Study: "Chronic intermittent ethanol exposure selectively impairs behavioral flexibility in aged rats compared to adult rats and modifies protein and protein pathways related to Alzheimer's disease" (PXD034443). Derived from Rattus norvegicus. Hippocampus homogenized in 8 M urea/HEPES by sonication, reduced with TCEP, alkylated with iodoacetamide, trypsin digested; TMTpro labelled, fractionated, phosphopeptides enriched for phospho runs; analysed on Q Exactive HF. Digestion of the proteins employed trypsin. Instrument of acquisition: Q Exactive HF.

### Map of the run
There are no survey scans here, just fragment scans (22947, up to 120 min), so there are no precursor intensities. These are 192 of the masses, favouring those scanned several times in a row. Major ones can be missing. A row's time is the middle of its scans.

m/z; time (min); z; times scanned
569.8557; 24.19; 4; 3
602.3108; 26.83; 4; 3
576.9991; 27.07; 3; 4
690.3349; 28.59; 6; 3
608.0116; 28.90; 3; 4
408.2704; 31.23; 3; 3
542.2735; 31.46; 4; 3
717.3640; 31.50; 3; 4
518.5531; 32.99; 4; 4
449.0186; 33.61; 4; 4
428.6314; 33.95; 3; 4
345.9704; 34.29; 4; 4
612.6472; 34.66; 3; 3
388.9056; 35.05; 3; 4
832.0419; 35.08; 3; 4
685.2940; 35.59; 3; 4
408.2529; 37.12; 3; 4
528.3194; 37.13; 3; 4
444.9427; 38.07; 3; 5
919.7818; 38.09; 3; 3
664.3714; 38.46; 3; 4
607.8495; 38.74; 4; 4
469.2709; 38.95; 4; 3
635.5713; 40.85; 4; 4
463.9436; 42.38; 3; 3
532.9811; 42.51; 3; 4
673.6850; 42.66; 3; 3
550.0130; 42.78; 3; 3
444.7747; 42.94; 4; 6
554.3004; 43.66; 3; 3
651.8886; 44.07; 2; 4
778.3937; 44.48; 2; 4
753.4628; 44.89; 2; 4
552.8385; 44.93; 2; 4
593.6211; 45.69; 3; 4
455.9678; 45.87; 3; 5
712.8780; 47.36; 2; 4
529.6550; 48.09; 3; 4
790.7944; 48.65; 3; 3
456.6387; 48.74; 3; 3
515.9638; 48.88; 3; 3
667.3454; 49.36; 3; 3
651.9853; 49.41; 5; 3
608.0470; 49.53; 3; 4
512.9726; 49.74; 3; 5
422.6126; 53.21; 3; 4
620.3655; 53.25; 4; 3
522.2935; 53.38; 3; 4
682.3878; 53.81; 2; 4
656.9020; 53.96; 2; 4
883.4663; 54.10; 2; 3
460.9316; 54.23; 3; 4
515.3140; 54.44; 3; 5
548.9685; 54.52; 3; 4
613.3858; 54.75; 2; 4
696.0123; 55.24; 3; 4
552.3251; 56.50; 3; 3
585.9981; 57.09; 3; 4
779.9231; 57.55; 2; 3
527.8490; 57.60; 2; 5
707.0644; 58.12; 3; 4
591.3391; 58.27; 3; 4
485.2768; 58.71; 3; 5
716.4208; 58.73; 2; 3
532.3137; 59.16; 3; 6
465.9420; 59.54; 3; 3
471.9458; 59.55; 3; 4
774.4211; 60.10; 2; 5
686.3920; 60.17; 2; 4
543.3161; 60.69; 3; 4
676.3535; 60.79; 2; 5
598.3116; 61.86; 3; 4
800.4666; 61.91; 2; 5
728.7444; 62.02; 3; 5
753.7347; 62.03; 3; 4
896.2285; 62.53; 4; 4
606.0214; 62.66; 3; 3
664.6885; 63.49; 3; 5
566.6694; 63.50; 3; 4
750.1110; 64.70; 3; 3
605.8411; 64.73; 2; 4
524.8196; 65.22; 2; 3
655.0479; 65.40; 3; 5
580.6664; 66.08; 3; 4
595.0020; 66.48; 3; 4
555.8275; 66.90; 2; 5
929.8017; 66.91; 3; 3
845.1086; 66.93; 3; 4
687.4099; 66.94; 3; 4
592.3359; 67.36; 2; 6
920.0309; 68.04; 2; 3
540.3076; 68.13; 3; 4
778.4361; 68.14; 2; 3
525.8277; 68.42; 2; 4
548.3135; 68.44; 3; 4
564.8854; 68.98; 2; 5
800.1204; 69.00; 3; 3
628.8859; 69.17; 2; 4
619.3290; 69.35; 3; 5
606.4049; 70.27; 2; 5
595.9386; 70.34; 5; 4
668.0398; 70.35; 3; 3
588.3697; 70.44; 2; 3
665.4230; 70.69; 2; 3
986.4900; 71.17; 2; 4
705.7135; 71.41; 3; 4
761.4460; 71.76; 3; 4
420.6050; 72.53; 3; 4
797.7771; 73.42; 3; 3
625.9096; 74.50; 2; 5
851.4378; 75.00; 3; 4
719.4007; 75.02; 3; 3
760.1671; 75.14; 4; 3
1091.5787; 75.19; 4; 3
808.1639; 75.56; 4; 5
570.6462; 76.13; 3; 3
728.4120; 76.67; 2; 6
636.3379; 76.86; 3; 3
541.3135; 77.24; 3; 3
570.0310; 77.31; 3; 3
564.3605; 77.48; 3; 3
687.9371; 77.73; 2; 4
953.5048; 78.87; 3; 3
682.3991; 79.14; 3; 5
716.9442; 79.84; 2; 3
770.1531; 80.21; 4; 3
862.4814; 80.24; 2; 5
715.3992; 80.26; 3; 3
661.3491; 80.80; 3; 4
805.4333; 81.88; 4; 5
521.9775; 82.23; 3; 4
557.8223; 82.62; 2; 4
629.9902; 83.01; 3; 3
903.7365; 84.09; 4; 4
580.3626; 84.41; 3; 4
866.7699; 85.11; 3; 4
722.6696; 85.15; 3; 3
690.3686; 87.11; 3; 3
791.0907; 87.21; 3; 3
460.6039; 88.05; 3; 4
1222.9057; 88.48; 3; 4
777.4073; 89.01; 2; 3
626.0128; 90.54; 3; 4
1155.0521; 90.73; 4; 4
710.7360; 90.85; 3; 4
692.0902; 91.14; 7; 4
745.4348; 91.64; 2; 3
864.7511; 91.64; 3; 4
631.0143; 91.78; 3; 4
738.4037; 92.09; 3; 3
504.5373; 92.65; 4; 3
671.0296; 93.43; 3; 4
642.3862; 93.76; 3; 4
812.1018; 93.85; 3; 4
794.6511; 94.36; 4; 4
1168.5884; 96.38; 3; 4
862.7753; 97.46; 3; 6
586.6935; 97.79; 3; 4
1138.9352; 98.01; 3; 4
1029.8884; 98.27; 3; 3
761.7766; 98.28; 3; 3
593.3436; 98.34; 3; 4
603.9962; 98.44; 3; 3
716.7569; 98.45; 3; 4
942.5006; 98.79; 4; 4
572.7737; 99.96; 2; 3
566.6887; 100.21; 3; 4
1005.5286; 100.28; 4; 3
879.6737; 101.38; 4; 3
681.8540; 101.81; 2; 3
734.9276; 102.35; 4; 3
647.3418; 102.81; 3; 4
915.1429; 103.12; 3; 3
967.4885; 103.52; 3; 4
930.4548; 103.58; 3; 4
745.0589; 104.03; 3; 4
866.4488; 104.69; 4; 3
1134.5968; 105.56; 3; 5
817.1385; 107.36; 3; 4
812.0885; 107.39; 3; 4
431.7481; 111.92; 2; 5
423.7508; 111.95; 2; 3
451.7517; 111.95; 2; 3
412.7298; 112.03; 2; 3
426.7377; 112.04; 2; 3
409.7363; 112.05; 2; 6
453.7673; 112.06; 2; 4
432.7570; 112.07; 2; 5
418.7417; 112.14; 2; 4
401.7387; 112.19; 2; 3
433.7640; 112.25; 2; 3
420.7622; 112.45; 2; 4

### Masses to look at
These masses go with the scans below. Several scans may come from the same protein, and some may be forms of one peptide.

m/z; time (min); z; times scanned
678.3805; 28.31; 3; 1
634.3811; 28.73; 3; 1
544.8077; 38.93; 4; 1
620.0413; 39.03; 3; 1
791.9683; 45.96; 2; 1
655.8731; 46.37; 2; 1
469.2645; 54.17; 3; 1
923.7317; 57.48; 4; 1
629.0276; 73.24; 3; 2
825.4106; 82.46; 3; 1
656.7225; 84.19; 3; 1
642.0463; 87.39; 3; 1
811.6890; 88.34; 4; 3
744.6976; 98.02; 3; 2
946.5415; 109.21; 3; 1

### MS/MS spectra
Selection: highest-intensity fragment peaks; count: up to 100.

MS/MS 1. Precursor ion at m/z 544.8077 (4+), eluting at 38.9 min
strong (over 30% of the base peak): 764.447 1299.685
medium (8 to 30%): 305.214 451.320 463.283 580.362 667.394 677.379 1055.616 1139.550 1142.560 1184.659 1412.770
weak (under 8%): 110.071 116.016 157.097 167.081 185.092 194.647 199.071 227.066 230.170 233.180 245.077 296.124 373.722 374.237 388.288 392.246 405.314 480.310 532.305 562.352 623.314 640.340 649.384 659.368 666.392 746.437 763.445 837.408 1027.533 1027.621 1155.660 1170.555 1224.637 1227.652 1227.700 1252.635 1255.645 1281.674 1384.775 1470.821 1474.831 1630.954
Identified fragments:
y1 451.320
y2 580.362
y3 667.394
y4 764.447
b1 392.246
b2 463.283
b3 623.314
b4 1055.616
b5 1184.659
b6 1299.685
b7 1412.770
y2-H2O 562.352
y3-H2O 649.384
y4-H2O 746.437
y4-H2O 2+ 373.722
b6-H2O 1281.674
a4 1027.621
a7 1384.775
internal PS-CO 157.097
internal PS-H2O 167.081
internal PS 185.092
internal ED-H2O 227.066
internal ED 245.077
internal K(tmtpro)ED-H2O 659.368
internal K(tmtpro)ED 677.379
internal C(cam)K(tmtpro)ED 837.408
whole tag 305.214
Ranking: {"(tmtpro)-SAC(cam)K(tmtpro)EDIPSEK(tmtpro)": "high, 99%"}

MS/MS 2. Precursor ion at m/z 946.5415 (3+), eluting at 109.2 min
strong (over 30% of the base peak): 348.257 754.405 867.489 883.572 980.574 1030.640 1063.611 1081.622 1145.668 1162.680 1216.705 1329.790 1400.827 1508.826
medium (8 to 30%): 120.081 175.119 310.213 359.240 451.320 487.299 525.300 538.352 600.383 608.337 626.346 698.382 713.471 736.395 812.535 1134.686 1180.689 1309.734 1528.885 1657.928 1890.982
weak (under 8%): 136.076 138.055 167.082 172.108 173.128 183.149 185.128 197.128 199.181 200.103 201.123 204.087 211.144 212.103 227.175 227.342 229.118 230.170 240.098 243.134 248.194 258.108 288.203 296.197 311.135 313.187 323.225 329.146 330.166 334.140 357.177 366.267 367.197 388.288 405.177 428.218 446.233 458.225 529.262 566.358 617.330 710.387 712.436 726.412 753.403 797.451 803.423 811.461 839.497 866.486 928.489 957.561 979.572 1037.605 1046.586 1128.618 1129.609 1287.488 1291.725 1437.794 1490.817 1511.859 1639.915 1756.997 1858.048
Identified fragments:
y1 175.119
y2 288.203
y3 359.240
y4 487.299
y5 600.383
y6 713.471
y7 812.535
y8 883.572
y9 1030.640
y10 1145.668
y11 1216.705
y12 1329.790
y13 1400.827
y14 1528.885
y15 1657.928
y16 1756.997
y17 1858.048
b2 525.300
b3 626.346
b4 754.405
b5 867.489
b6 980.574
b7 1081.622
b8 1180.689
b9 1309.734
b10 1437.794
b11 1508.826
y14-NH3 1511.859
y15-H2O 1639.915
b3-H2O 608.337
b4-H2O 736.395
b7-H2O 1063.611
b8-H2O 1162.680
b9-H2O 1291.725
b11-H2O 1490.817
a4 726.412
a5 839.497
internal QA-CO 172.108
internal TV-CO 173.128
internal AL 185.128
internal LL-CO 199.181
internal QA 200.103
internal TV 201.123
internal LL 227.175
internal VE 229.118
internal EQ-H2O 240.098
internal EQ 258.108
internal EQA-H2O 311.135
internal QAL 313.187
internal EQA 329.146
internal TVE 330.166
internal ADF 334.140
internal VEQ 357.177
internal ADFA 405.177
internal TVEQ 458.225
imm F 120.081
imm Y 136.076
Ranking: {"(tmtpro)-GYTQLLTVEQALADFAVLLQALR": "high, 99%"}

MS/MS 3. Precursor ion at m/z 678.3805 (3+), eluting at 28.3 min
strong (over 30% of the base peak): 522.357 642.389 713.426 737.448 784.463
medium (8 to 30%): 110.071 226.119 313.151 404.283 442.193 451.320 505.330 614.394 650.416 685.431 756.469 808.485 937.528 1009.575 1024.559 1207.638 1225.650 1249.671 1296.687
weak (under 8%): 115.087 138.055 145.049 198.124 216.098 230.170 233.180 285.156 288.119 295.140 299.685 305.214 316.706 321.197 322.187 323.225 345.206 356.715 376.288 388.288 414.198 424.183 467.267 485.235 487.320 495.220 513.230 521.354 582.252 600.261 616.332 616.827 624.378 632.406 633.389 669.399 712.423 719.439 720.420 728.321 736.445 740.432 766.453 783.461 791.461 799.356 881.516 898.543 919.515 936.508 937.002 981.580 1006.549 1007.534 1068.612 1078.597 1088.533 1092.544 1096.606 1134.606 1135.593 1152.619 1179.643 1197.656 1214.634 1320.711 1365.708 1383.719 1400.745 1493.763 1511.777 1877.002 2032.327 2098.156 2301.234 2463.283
Identified fragments:
y1 451.320
y2 522.357
y3 650.416
y4 737.448
y5 808.485
y6 937.528
y7 1024.559
y8 1152.619
y9 1249.671
y10 1320.711
b1 404.283
b2 505.330
b3 642.389
b4 713.426
b5 784.463
b6 881.516
b7 1009.575
b8 1096.606
b9 1225.650
b10 1296.687
b11 1383.719
b12 1511.777
y3-H2O 632.406
y3-NH3 633.389
y4-H2O 719.439
y4-NH3 720.420
y5-NH3 791.461
y6-H2O 919.515
y7-H2O 1006.549
y7-NH3 1007.534
y8-H2O 1134.606
y8-NH3 1135.593
y9-H2O 2+ 616.332
y9-NH3 2+ 616.827
b2-H2O 487.320
b3-H2O 624.378
b5-H2O 766.453
b8-H2O 1078.597
b9-H2O 1207.638
b11-H2O 1365.708
b12-H2O 1493.763
a1 376.288
a3 614.394
a4 685.431
a5 756.469
a7 981.580
a8 1068.612
a9 1197.656
internal PQ-CO 198.124
internal QS 216.098
internal PQ 226.119
internal SEA 288.119
internal PQS-H2O 295.140
internal PQS 313.151
internal PQSE 442.193
internal PQSEA 513.230
internal PQSEAS 600.261
imm H 110.071
whole tag 305.214
Ranking: {"(tmtpro)-VTHAAPQSEASQAK(tmtpro)": "high, 99%"}

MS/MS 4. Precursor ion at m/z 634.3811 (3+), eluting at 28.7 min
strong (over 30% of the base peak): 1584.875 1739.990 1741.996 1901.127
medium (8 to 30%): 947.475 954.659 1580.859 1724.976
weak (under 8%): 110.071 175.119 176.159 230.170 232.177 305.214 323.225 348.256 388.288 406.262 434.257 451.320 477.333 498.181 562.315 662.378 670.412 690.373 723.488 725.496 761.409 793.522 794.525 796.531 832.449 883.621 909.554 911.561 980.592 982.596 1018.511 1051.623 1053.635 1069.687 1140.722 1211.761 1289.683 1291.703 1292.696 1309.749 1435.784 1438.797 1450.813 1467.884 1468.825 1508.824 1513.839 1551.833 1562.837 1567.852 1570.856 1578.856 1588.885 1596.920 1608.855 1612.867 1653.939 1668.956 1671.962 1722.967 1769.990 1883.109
Identified fragments:
y1 451.320
y2 883.621
y3 954.659
y4 1069.687
y5 1140.722
y6 1211.761
y7 2+ 670.412
y8 1467.884
b1 434.257
b2 562.315
b3 690.373
b4 761.409
b5 832.449
b6 947.475
b7 1018.511
b8 1450.813
a1 406.262
a3 662.378
precursor 1901.127
whole tag 305.214
Ranking: {"(tmtpro)-EQQAADAK(tmtpro)K(tmtpro)": "high, 99%"}

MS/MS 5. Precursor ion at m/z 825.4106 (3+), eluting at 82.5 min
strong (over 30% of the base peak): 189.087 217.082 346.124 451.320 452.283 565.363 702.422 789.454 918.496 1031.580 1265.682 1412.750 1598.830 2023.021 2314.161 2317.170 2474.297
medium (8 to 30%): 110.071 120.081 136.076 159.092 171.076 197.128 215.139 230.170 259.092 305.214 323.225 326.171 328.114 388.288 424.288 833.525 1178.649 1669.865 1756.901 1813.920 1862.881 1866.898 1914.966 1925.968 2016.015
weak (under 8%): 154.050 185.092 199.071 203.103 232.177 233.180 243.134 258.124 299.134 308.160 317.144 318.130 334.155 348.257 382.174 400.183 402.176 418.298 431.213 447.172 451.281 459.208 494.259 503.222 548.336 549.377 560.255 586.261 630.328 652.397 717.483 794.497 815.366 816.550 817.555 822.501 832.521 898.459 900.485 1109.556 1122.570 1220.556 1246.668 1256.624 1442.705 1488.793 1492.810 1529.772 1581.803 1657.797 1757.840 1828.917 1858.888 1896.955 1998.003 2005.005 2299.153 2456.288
Identified fragments:
y1 451.320
y2 565.363
y3 702.422
y4 789.454
y5 918.496
y6 1031.580
y7 1178.649
y8 1265.682
y9 1412.750
y10 1598.830
y11 1669.865
y12 1756.901
y13 1813.920
y14 1914.966
y15 2016.015
b2 217.082
b3 346.124
b4 459.208
b5 560.255
y2-NH3 548.336
y5-H2O 900.485
y10-NH3 1581.803
y13-H2O 2+ 898.459
y14-H2O 1896.955
y15-H2O 1998.003
b2-H2O 199.071
b3-H2O 328.114
a2 189.087
a3 318.130
a4 431.213
internal TT-H2O 185.092
internal IT-H2O 197.128
internal TT 203.103
internal IT 215.139
internal EI 243.134
internal AW 258.124
internal EE 259.092
internal TGSA 317.144
internal WF 334.155
internal FSF 382.174
internal GSAW 402.176
imm H 110.071
imm F 120.081
imm W 159.092
whole tag 305.214
Ranking: {"SEEITTGSAWFSFLESHNK(tmtpro)": "high, 99%"}

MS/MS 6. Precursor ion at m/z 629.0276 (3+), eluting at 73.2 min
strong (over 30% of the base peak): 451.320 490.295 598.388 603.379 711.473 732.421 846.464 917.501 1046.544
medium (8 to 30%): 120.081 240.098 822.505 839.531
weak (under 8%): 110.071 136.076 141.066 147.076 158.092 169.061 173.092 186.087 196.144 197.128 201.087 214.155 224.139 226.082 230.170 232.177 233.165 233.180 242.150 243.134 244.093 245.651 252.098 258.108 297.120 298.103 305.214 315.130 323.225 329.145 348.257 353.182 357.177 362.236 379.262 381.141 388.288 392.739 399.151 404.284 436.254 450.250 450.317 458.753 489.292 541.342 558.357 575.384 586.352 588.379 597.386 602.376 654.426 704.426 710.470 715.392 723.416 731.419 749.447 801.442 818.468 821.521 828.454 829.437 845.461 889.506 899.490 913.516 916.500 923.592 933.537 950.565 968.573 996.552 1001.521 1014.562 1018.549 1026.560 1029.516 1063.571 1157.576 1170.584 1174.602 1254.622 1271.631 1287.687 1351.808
Identified fragments:
y1 451.320
y2 598.388
y3 711.473
y4 839.531
y5 968.573
b1 362.236
b2 490.295
b3 603.379
b4 732.421
b5 846.464
b6 917.501
b7 1046.544
b8 1174.602
b9 1287.687
y4-H2O 821.521
y4-NH3 822.505
y5-H2O 950.565
b3-NH3 586.352
b4-NH3 715.392
b5-H2O 828.454
b5-NH3 829.437
b6-H2O 899.490
b7-NH3 1029.516
b8-NH3 1157.576
a3 575.384
a4 704.426
a5 818.468
a6 889.506
a7 1018.549
internal NA-CO 158.092
internal AE-CO 173.092
internal NA 186.087
internal AE 201.087
internal QL-CO 214.155
internal EN-H2O 226.082
internal EQ-H2O 240.098
internal QL 242.150
internal LE 243.134
internal EN 244.093
internal EQ 258.108
internal ENA-H2O 297.120
internal ENA 315.130
internal AEQ 329.145
internal LEN 357.177
imm F 120.081
whole tag 305.214
Ranking: {"(tmtpro)-GQLENAEQLFK(tmtpro)": "high, 99%"}

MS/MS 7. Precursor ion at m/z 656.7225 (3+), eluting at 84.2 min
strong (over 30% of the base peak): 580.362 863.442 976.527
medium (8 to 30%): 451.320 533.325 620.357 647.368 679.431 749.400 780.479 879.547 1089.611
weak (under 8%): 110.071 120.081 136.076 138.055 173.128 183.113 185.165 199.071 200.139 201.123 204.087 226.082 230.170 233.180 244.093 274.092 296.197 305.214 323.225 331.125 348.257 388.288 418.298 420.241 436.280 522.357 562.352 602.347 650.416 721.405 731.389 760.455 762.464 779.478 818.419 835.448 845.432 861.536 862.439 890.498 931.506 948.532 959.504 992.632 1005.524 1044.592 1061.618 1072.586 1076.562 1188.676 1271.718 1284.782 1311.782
Identified fragments:
y1 451.320
y2 580.362
y3 679.431
y4 780.479
y5 879.547
y6 992.632
b1 420.241
b2 533.325
b3 620.357
b4 749.400
b5 863.442
b6 976.527
b7 1089.611
b8 1188.676
y2-H2O 562.352
y4-H2O 762.464
y5-H2O 861.536
b3-H2O 602.347
b4-H2O 731.389
b5-H2O 845.432
b6-NH3 959.504
b7-NH3 1072.586
b9-H2O 1271.718
a4 721.405
a5 835.448
a6 948.532
a7 1061.618
internal LS-CO 173.128
internal LS-H2O 183.113
internal LS 201.123
internal EN-H2O 226.082
internal EN 244.093
internal SEN 331.125
whole tag 305.214
Ranking: {"(tmtpro)-DLSENLLVTVEK(tmtpro)": "high, 99%"}

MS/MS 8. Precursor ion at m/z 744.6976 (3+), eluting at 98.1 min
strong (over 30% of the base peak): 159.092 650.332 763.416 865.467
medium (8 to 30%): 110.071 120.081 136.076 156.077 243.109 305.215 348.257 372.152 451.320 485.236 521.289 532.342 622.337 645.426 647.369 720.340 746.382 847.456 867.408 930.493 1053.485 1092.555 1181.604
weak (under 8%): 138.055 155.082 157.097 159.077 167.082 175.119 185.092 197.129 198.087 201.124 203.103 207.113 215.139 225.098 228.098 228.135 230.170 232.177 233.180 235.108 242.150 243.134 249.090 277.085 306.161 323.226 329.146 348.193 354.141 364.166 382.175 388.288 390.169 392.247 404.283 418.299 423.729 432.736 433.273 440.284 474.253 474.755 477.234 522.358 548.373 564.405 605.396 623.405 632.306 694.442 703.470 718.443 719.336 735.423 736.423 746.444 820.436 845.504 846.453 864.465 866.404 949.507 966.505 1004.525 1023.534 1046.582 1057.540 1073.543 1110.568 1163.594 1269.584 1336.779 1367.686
Identified fragments:
y1 156.077
y2 243.109
y3 372.152
y4 485.236
y5 632.306
y6 719.336
y7 866.404
b1 392.247
b2 521.289
b3 650.332
b4 763.416
b5 864.465
y2-H2O 225.098
y3-H2O 354.141
b5-H2O 846.453
b7-H2O 1004.525
a3 622.337
a4 735.423
internal TG 159.077
internal TT-H2O 185.092
internal IT-H2O 197.129
internal TT 203.103
internal FS-CO 207.113
internal IT 215.139
internal FS 235.108
internal EI 243.134
internal SFL 348.193
internal FSF-H2O 364.166
internal FSF 382.175
internal SFLE 477.234
imm H 110.071
imm F 120.081
imm W 159.092
whole tag 305.215
Ranking: {"(tmtpro)-SEEITTGSAWFSFLESH": "high, 99%"}

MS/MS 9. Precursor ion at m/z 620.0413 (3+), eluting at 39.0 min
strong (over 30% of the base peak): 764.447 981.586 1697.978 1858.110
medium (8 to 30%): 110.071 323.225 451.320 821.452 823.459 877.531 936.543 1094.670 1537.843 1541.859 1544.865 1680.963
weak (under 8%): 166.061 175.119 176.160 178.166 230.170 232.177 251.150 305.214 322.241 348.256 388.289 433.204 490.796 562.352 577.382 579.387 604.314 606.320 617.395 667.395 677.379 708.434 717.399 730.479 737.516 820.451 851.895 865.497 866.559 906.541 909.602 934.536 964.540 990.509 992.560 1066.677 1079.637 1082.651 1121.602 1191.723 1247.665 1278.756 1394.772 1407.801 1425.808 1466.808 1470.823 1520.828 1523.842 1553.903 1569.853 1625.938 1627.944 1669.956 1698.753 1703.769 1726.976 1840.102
Compared with scan 1, this peptide measures about 318.10 Da lighter. Recurring here: scan 1's y1, y3 and y4. Shifted by that mass: that scan's b4 to 737.516 (b1 here), b5 to 866.559 (b2 here), b6 to 981.586 (b3 here), b7 to 1094.670 (b4 here).
Identified fragments:
y1 451.320
y3 667.395
y4 764.447
y5 877.531
y6 992.560
y7 1121.602
b1 737.516
b2 866.559
b3 981.586
b4 1094.670
b5 1191.723
b6 1278.756
b7 1407.801
y2-H2O 562.352
a4 1066.677
precursor 1858.110
whole tag 305.214
Ranking: {"(tmtpro)-K(tmtpro)EDIPSEK(tmtpro)": "high, 99%"}

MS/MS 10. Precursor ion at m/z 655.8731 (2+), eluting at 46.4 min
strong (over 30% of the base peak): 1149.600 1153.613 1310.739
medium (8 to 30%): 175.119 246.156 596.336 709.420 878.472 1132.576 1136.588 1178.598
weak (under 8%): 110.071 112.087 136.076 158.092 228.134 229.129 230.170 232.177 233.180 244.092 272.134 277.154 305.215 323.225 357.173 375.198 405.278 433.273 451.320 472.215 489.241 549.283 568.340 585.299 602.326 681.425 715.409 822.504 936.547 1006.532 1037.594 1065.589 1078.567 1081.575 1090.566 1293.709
Identified fragments:
y1 175.119
y2 246.156
y3 375.198
y4 489.241
y5 602.326
y6 715.409
y7 878.472
b1 433.273
b2 596.336
b3 709.420
b4 822.504
b5 936.547
b6 1065.589
y1-NH3 158.092
y2-NH3 229.129
y4-NH3 472.215
y5-NH3 585.299
a1 405.278
a2 568.340
a3 681.425
a6 1037.594
precursor 1310.739
imm R-NH3 112.087
imm Y 136.076
whole tag 305.215
Ranking: {"(tmtpro)-QYILNEAR": "high, 99%"}

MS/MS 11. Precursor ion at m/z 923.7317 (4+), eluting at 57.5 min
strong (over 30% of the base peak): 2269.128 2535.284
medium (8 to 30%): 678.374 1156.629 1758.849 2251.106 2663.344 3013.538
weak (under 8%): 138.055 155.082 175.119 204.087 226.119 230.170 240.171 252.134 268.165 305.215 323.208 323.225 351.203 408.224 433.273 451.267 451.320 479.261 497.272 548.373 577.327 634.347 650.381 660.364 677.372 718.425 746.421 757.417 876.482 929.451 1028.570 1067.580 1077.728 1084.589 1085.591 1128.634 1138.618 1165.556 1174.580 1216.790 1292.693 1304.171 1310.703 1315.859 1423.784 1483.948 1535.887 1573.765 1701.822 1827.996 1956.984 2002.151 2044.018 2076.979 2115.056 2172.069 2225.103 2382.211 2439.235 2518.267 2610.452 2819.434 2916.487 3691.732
Identified fragments:
y1 175.119
y12 1174.580
y16 1573.765
y18 1701.822
y19 1758.849
y21 1956.984
y22 2044.018
y23 2115.056
y24 2172.069
y25 2269.128
y26 2382.211
y27 2439.235
y29 2+ 1304.171
b1 433.273
b3 577.327
b4 678.374
b8 1028.570
b9 1085.591
b10 1156.629
b12 1310.703
b13 1423.784
y25-H2O 2251.106
y28-H2O 2518.267
b4-H2O 660.364
b5-H2O 757.417
b9-H2O 1067.580
b10-H2O 1138.618
b12-H2O 1292.693
a4 650.381
a10 1128.634
internal PG 155.082
internal GAP 226.119
internal PPG 252.134
internal PGI 268.165
internal PPGV 351.203
internal PPGVG 408.224
internal PPGVGA 479.261
whole tag 305.215
Ranking: {"(tmtpro)-QSGTPPGVGAPGIPGASVVGGAGGREPSTTSGGGQLNR": "high, 99%"}

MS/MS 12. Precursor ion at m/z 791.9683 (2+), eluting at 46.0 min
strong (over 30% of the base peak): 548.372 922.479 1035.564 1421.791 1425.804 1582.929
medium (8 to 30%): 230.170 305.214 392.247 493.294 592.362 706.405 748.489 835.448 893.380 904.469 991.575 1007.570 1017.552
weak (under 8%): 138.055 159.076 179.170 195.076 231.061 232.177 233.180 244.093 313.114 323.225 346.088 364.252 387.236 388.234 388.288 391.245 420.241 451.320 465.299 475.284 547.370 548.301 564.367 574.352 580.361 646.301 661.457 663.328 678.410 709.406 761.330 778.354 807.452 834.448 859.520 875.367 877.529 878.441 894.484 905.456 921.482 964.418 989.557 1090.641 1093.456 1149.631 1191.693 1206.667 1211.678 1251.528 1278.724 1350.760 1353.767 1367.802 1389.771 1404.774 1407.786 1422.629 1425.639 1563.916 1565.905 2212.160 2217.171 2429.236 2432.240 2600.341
Identified fragments:
y1 451.320
y2 548.372
y3 661.457
y4 748.489
y5 877.529
y6 991.575
y7 1090.641
y8 1191.693
b1 392.247
b2 493.294
b3 592.362
b4 706.405
b5 835.448
b6 922.479
b7 1035.564
y5-H2O 859.520
b2-H2O 475.284
b3-H2O 574.352
b6-H2O 904.469
b6-NH3 905.456
b7-H2O 1017.552
a1 364.252
a2 465.299
a3 564.367
a4 678.410
a5 807.452
a6 894.484
a7 1007.570
precursor 1582.929
internal NE 244.093
whole tag 305.214
Ranking: {"(tmtpro)-STVNESLPK(tmtpro)": "high, 99%"}

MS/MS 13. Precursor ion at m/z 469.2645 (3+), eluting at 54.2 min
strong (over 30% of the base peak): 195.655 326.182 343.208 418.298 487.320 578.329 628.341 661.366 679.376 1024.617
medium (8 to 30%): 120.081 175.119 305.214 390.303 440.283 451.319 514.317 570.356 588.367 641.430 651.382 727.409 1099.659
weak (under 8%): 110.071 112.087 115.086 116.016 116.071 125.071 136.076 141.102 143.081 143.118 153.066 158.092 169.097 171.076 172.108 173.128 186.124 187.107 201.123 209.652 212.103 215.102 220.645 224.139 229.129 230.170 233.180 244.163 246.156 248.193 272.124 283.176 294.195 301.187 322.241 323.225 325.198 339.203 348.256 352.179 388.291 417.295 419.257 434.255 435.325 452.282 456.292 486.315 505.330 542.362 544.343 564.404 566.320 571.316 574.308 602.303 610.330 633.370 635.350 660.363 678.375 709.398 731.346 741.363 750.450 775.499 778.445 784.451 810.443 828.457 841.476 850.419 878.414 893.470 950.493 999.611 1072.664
Identified fragments:
y1 175.119
y2 246.156
y3 343.208
y3 2+ 172.108
y4 456.292
y6 628.341
y7 727.409
y8 828.457
b1 418.298
b2 578.329
b3 679.376
b4 778.445
b5 893.470
b6 950.493
y1-NH3 158.092
y2-NH3 229.129
y3-H2O 325.198
y3-NH3 326.182
y6-H2O 610.330
y7-H2O 709.398
y8-H2O 810.443
b3-H2O 661.366
a1 390.303
a3 651.382
a4 750.450
internal PA-CO 141.102
internal PA 169.097
internal TV-CO 173.128
internal VD-CO 187.107
internal TV 201.123
internal VD 215.102
internal VDG 272.124
internal GIPA 339.203
imm R-NH3 112.087
whole tag 305.214
Ranking: {"(tmtpro)-IC(cam)TVDGIPAR": "high, 99%"}

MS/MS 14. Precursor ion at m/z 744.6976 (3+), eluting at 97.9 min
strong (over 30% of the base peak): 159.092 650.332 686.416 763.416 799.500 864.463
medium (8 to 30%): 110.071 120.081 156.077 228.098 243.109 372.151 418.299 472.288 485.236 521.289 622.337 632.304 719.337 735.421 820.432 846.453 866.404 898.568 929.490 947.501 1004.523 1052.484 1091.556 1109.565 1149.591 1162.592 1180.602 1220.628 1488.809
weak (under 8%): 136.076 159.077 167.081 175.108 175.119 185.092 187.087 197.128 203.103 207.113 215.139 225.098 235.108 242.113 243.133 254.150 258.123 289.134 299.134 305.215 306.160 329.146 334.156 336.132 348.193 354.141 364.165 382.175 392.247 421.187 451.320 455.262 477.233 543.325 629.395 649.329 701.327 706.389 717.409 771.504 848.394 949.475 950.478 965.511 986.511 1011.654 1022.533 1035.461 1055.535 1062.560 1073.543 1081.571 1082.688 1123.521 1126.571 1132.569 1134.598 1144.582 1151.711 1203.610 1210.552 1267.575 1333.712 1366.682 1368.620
The same precursor as scan 8 and at about the same time. The peaks in common include scan 8's b5, y1, y2, y3, y4, y5, y6 and y7.
Identified fragments:
y1 156.077
y2 243.109
y3 372.151
y4 485.236
y5 632.304
y6 719.337
y7 866.404
y8 1052.484
y9 1123.521
y10 1210.552
y11 1267.575
y12 1368.620
b1 392.247
b2 521.289
b3 650.332
b4 763.416
b5 864.463
b6 965.511
b7 1022.533
b8 1109.565
b9 1180.602
b10 1366.682
y2-H2O 225.098
y3-H2O 354.141
y6-H2O 701.327
y7-H2O 848.394
b5-H2O 846.453
b6-H2O 947.501
b7-H2O 1004.523
b8-H2O 1091.556
b9-H2O 1162.592
a3 622.337
a4 735.421
a8 1081.571
internal TG 159.077
internal TT-CO 175.108
internal TT-H2O 185.092
internal IT-H2O 197.128
internal TT 203.103
internal FS-CO 207.113
internal IT 215.139
internal FS 235.108
internal EI 243.133
internal AW 258.123
internal WF-CO 306.160
internal WF 334.156
internal SFL 348.193
internal FSF-H2O 364.165
internal FSF 382.175
internal WFS 421.187
internal SFLE 477.233
imm H 110.071
imm F 120.081
imm W 159.092
whole tag 305.215
Ranking: {"(tmtpro)-SEEITTGSAWFSFLESH": "high, 99%"}

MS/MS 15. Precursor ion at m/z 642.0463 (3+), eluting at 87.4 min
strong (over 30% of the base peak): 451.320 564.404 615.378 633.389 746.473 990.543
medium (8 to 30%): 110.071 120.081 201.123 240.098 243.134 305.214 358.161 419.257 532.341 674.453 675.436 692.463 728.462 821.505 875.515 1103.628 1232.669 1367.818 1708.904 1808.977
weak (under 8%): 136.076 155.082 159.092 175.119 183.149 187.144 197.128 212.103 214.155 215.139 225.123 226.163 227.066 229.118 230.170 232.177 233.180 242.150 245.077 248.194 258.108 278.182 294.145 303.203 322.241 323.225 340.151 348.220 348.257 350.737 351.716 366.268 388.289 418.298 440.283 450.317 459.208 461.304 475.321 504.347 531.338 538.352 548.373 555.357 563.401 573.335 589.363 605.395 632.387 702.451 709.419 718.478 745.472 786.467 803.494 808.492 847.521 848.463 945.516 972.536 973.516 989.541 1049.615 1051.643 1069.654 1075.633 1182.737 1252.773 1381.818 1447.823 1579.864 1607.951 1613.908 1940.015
Identified fragments:
y1 451.320
y1 2+ 226.163
y2 564.404
y3 692.463
y4 821.505
y6 1049.615
b1 419.257
b2 532.341
b3 633.389
b4 746.473
b5 875.515
b6 990.543
b7 1103.628
b8 1232.669
y3-H2O 674.453
y3-NH3 675.436
y4-H2O 803.494
b3-H2O 615.378
b4-H2O 728.462
b6-H2O 972.536
b6-NH3 973.516
a2 504.347
a3 605.395
a4 718.478
a5 847.521
a7 1075.633
internal IT-CO 187.144
internal IT-H2O 197.128
internal DL-CO 201.123
internal QL-CO 214.155
internal IT 215.139
internal LE-H2O 225.123
internal ED-H2O 227.066
internal DL 229.118
internal EQ-H2O 240.098
internal QL 242.150
internal LE 243.134
internal ED 245.077
internal EQ 258.108
internal LED-H2O 340.151
internal LED 358.161
internal TLED 459.208
whole tag 305.214
Ranking: {"(tmtpro)-NITLEDLEQLK(tmtpro)": "high, 99%"}

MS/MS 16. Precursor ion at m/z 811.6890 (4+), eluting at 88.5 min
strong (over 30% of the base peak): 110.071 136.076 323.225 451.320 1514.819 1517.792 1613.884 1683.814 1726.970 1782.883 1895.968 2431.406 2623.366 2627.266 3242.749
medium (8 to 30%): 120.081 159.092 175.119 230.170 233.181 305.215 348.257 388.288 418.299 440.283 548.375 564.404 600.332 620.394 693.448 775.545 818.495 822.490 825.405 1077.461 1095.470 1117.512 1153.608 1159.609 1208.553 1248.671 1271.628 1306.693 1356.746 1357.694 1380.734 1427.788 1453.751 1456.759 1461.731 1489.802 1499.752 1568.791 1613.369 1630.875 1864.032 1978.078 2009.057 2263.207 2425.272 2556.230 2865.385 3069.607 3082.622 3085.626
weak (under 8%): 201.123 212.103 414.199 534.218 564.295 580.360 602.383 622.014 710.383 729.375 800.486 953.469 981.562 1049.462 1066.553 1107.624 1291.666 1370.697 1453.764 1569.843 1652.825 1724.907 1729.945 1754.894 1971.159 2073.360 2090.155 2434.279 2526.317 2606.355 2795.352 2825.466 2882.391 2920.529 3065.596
Identified fragments: no assignments
Ranking: unknown

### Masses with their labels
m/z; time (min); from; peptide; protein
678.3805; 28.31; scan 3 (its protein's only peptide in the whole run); (tmtpro)-VTHAAPQSEASQAK(tmtpro); Nav3 (rests on one peptide)
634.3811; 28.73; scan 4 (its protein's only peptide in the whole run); (tmtpro)-EQQAADAK(tmtpro)K(tmtpro); Arfgap2 (rests on one peptide)
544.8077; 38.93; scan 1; (tmtpro)-SAC(cam)K(tmtpro)EDIPSEK(tmtpro); Pea15
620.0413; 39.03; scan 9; (tmtpro)-K(tmtpro)EDIPSEK(tmtpro); Pea15
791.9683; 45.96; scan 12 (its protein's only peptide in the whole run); (tmtpro)-STVNESLPK(tmtpro); Reps2 (rests on one peptide)
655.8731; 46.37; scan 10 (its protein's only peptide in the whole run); (tmtpro)-QYILNEAR; Lyrm1 (rests on one peptide)
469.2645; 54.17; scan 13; (tmtpro)-IC(cam)TVDGIPAR; Rras
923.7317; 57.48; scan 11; (tmtpro)-QSGTPPGVGAPGIPGASVVGGAGGREPSTTSGGGQLNR; Relch
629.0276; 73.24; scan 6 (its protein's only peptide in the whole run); (tmtpro)-GQLENAEQLFK(tmtpro); Ttc19 (rests on one peptide)
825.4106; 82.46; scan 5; SEEITTGSAWFSFLESHNK(tmtpro); Pea15
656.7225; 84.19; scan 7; (tmtpro)-DLSENLLVTVEK(tmtpro); Ttc39b
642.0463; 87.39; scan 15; (tmtpro)-NITLEDLEQLK(tmtpro); Pea15
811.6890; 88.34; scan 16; unknown; -
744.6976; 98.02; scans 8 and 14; (tmtpro)-SEEITTGSAWFSFLESH; Pea15
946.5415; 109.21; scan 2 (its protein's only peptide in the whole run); (tmtpro)-GYTQLLTVEQALADFAVLLQALR; Dpp7 (rests on one peptide)

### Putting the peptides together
- Scans 1, 5, 8, 9, 14 and 15: 5 peptides of Astrocytic phosphoprotein PEA-15 (Pea15, Q5U318). These scans cover residues 14-54 of its 130 residues.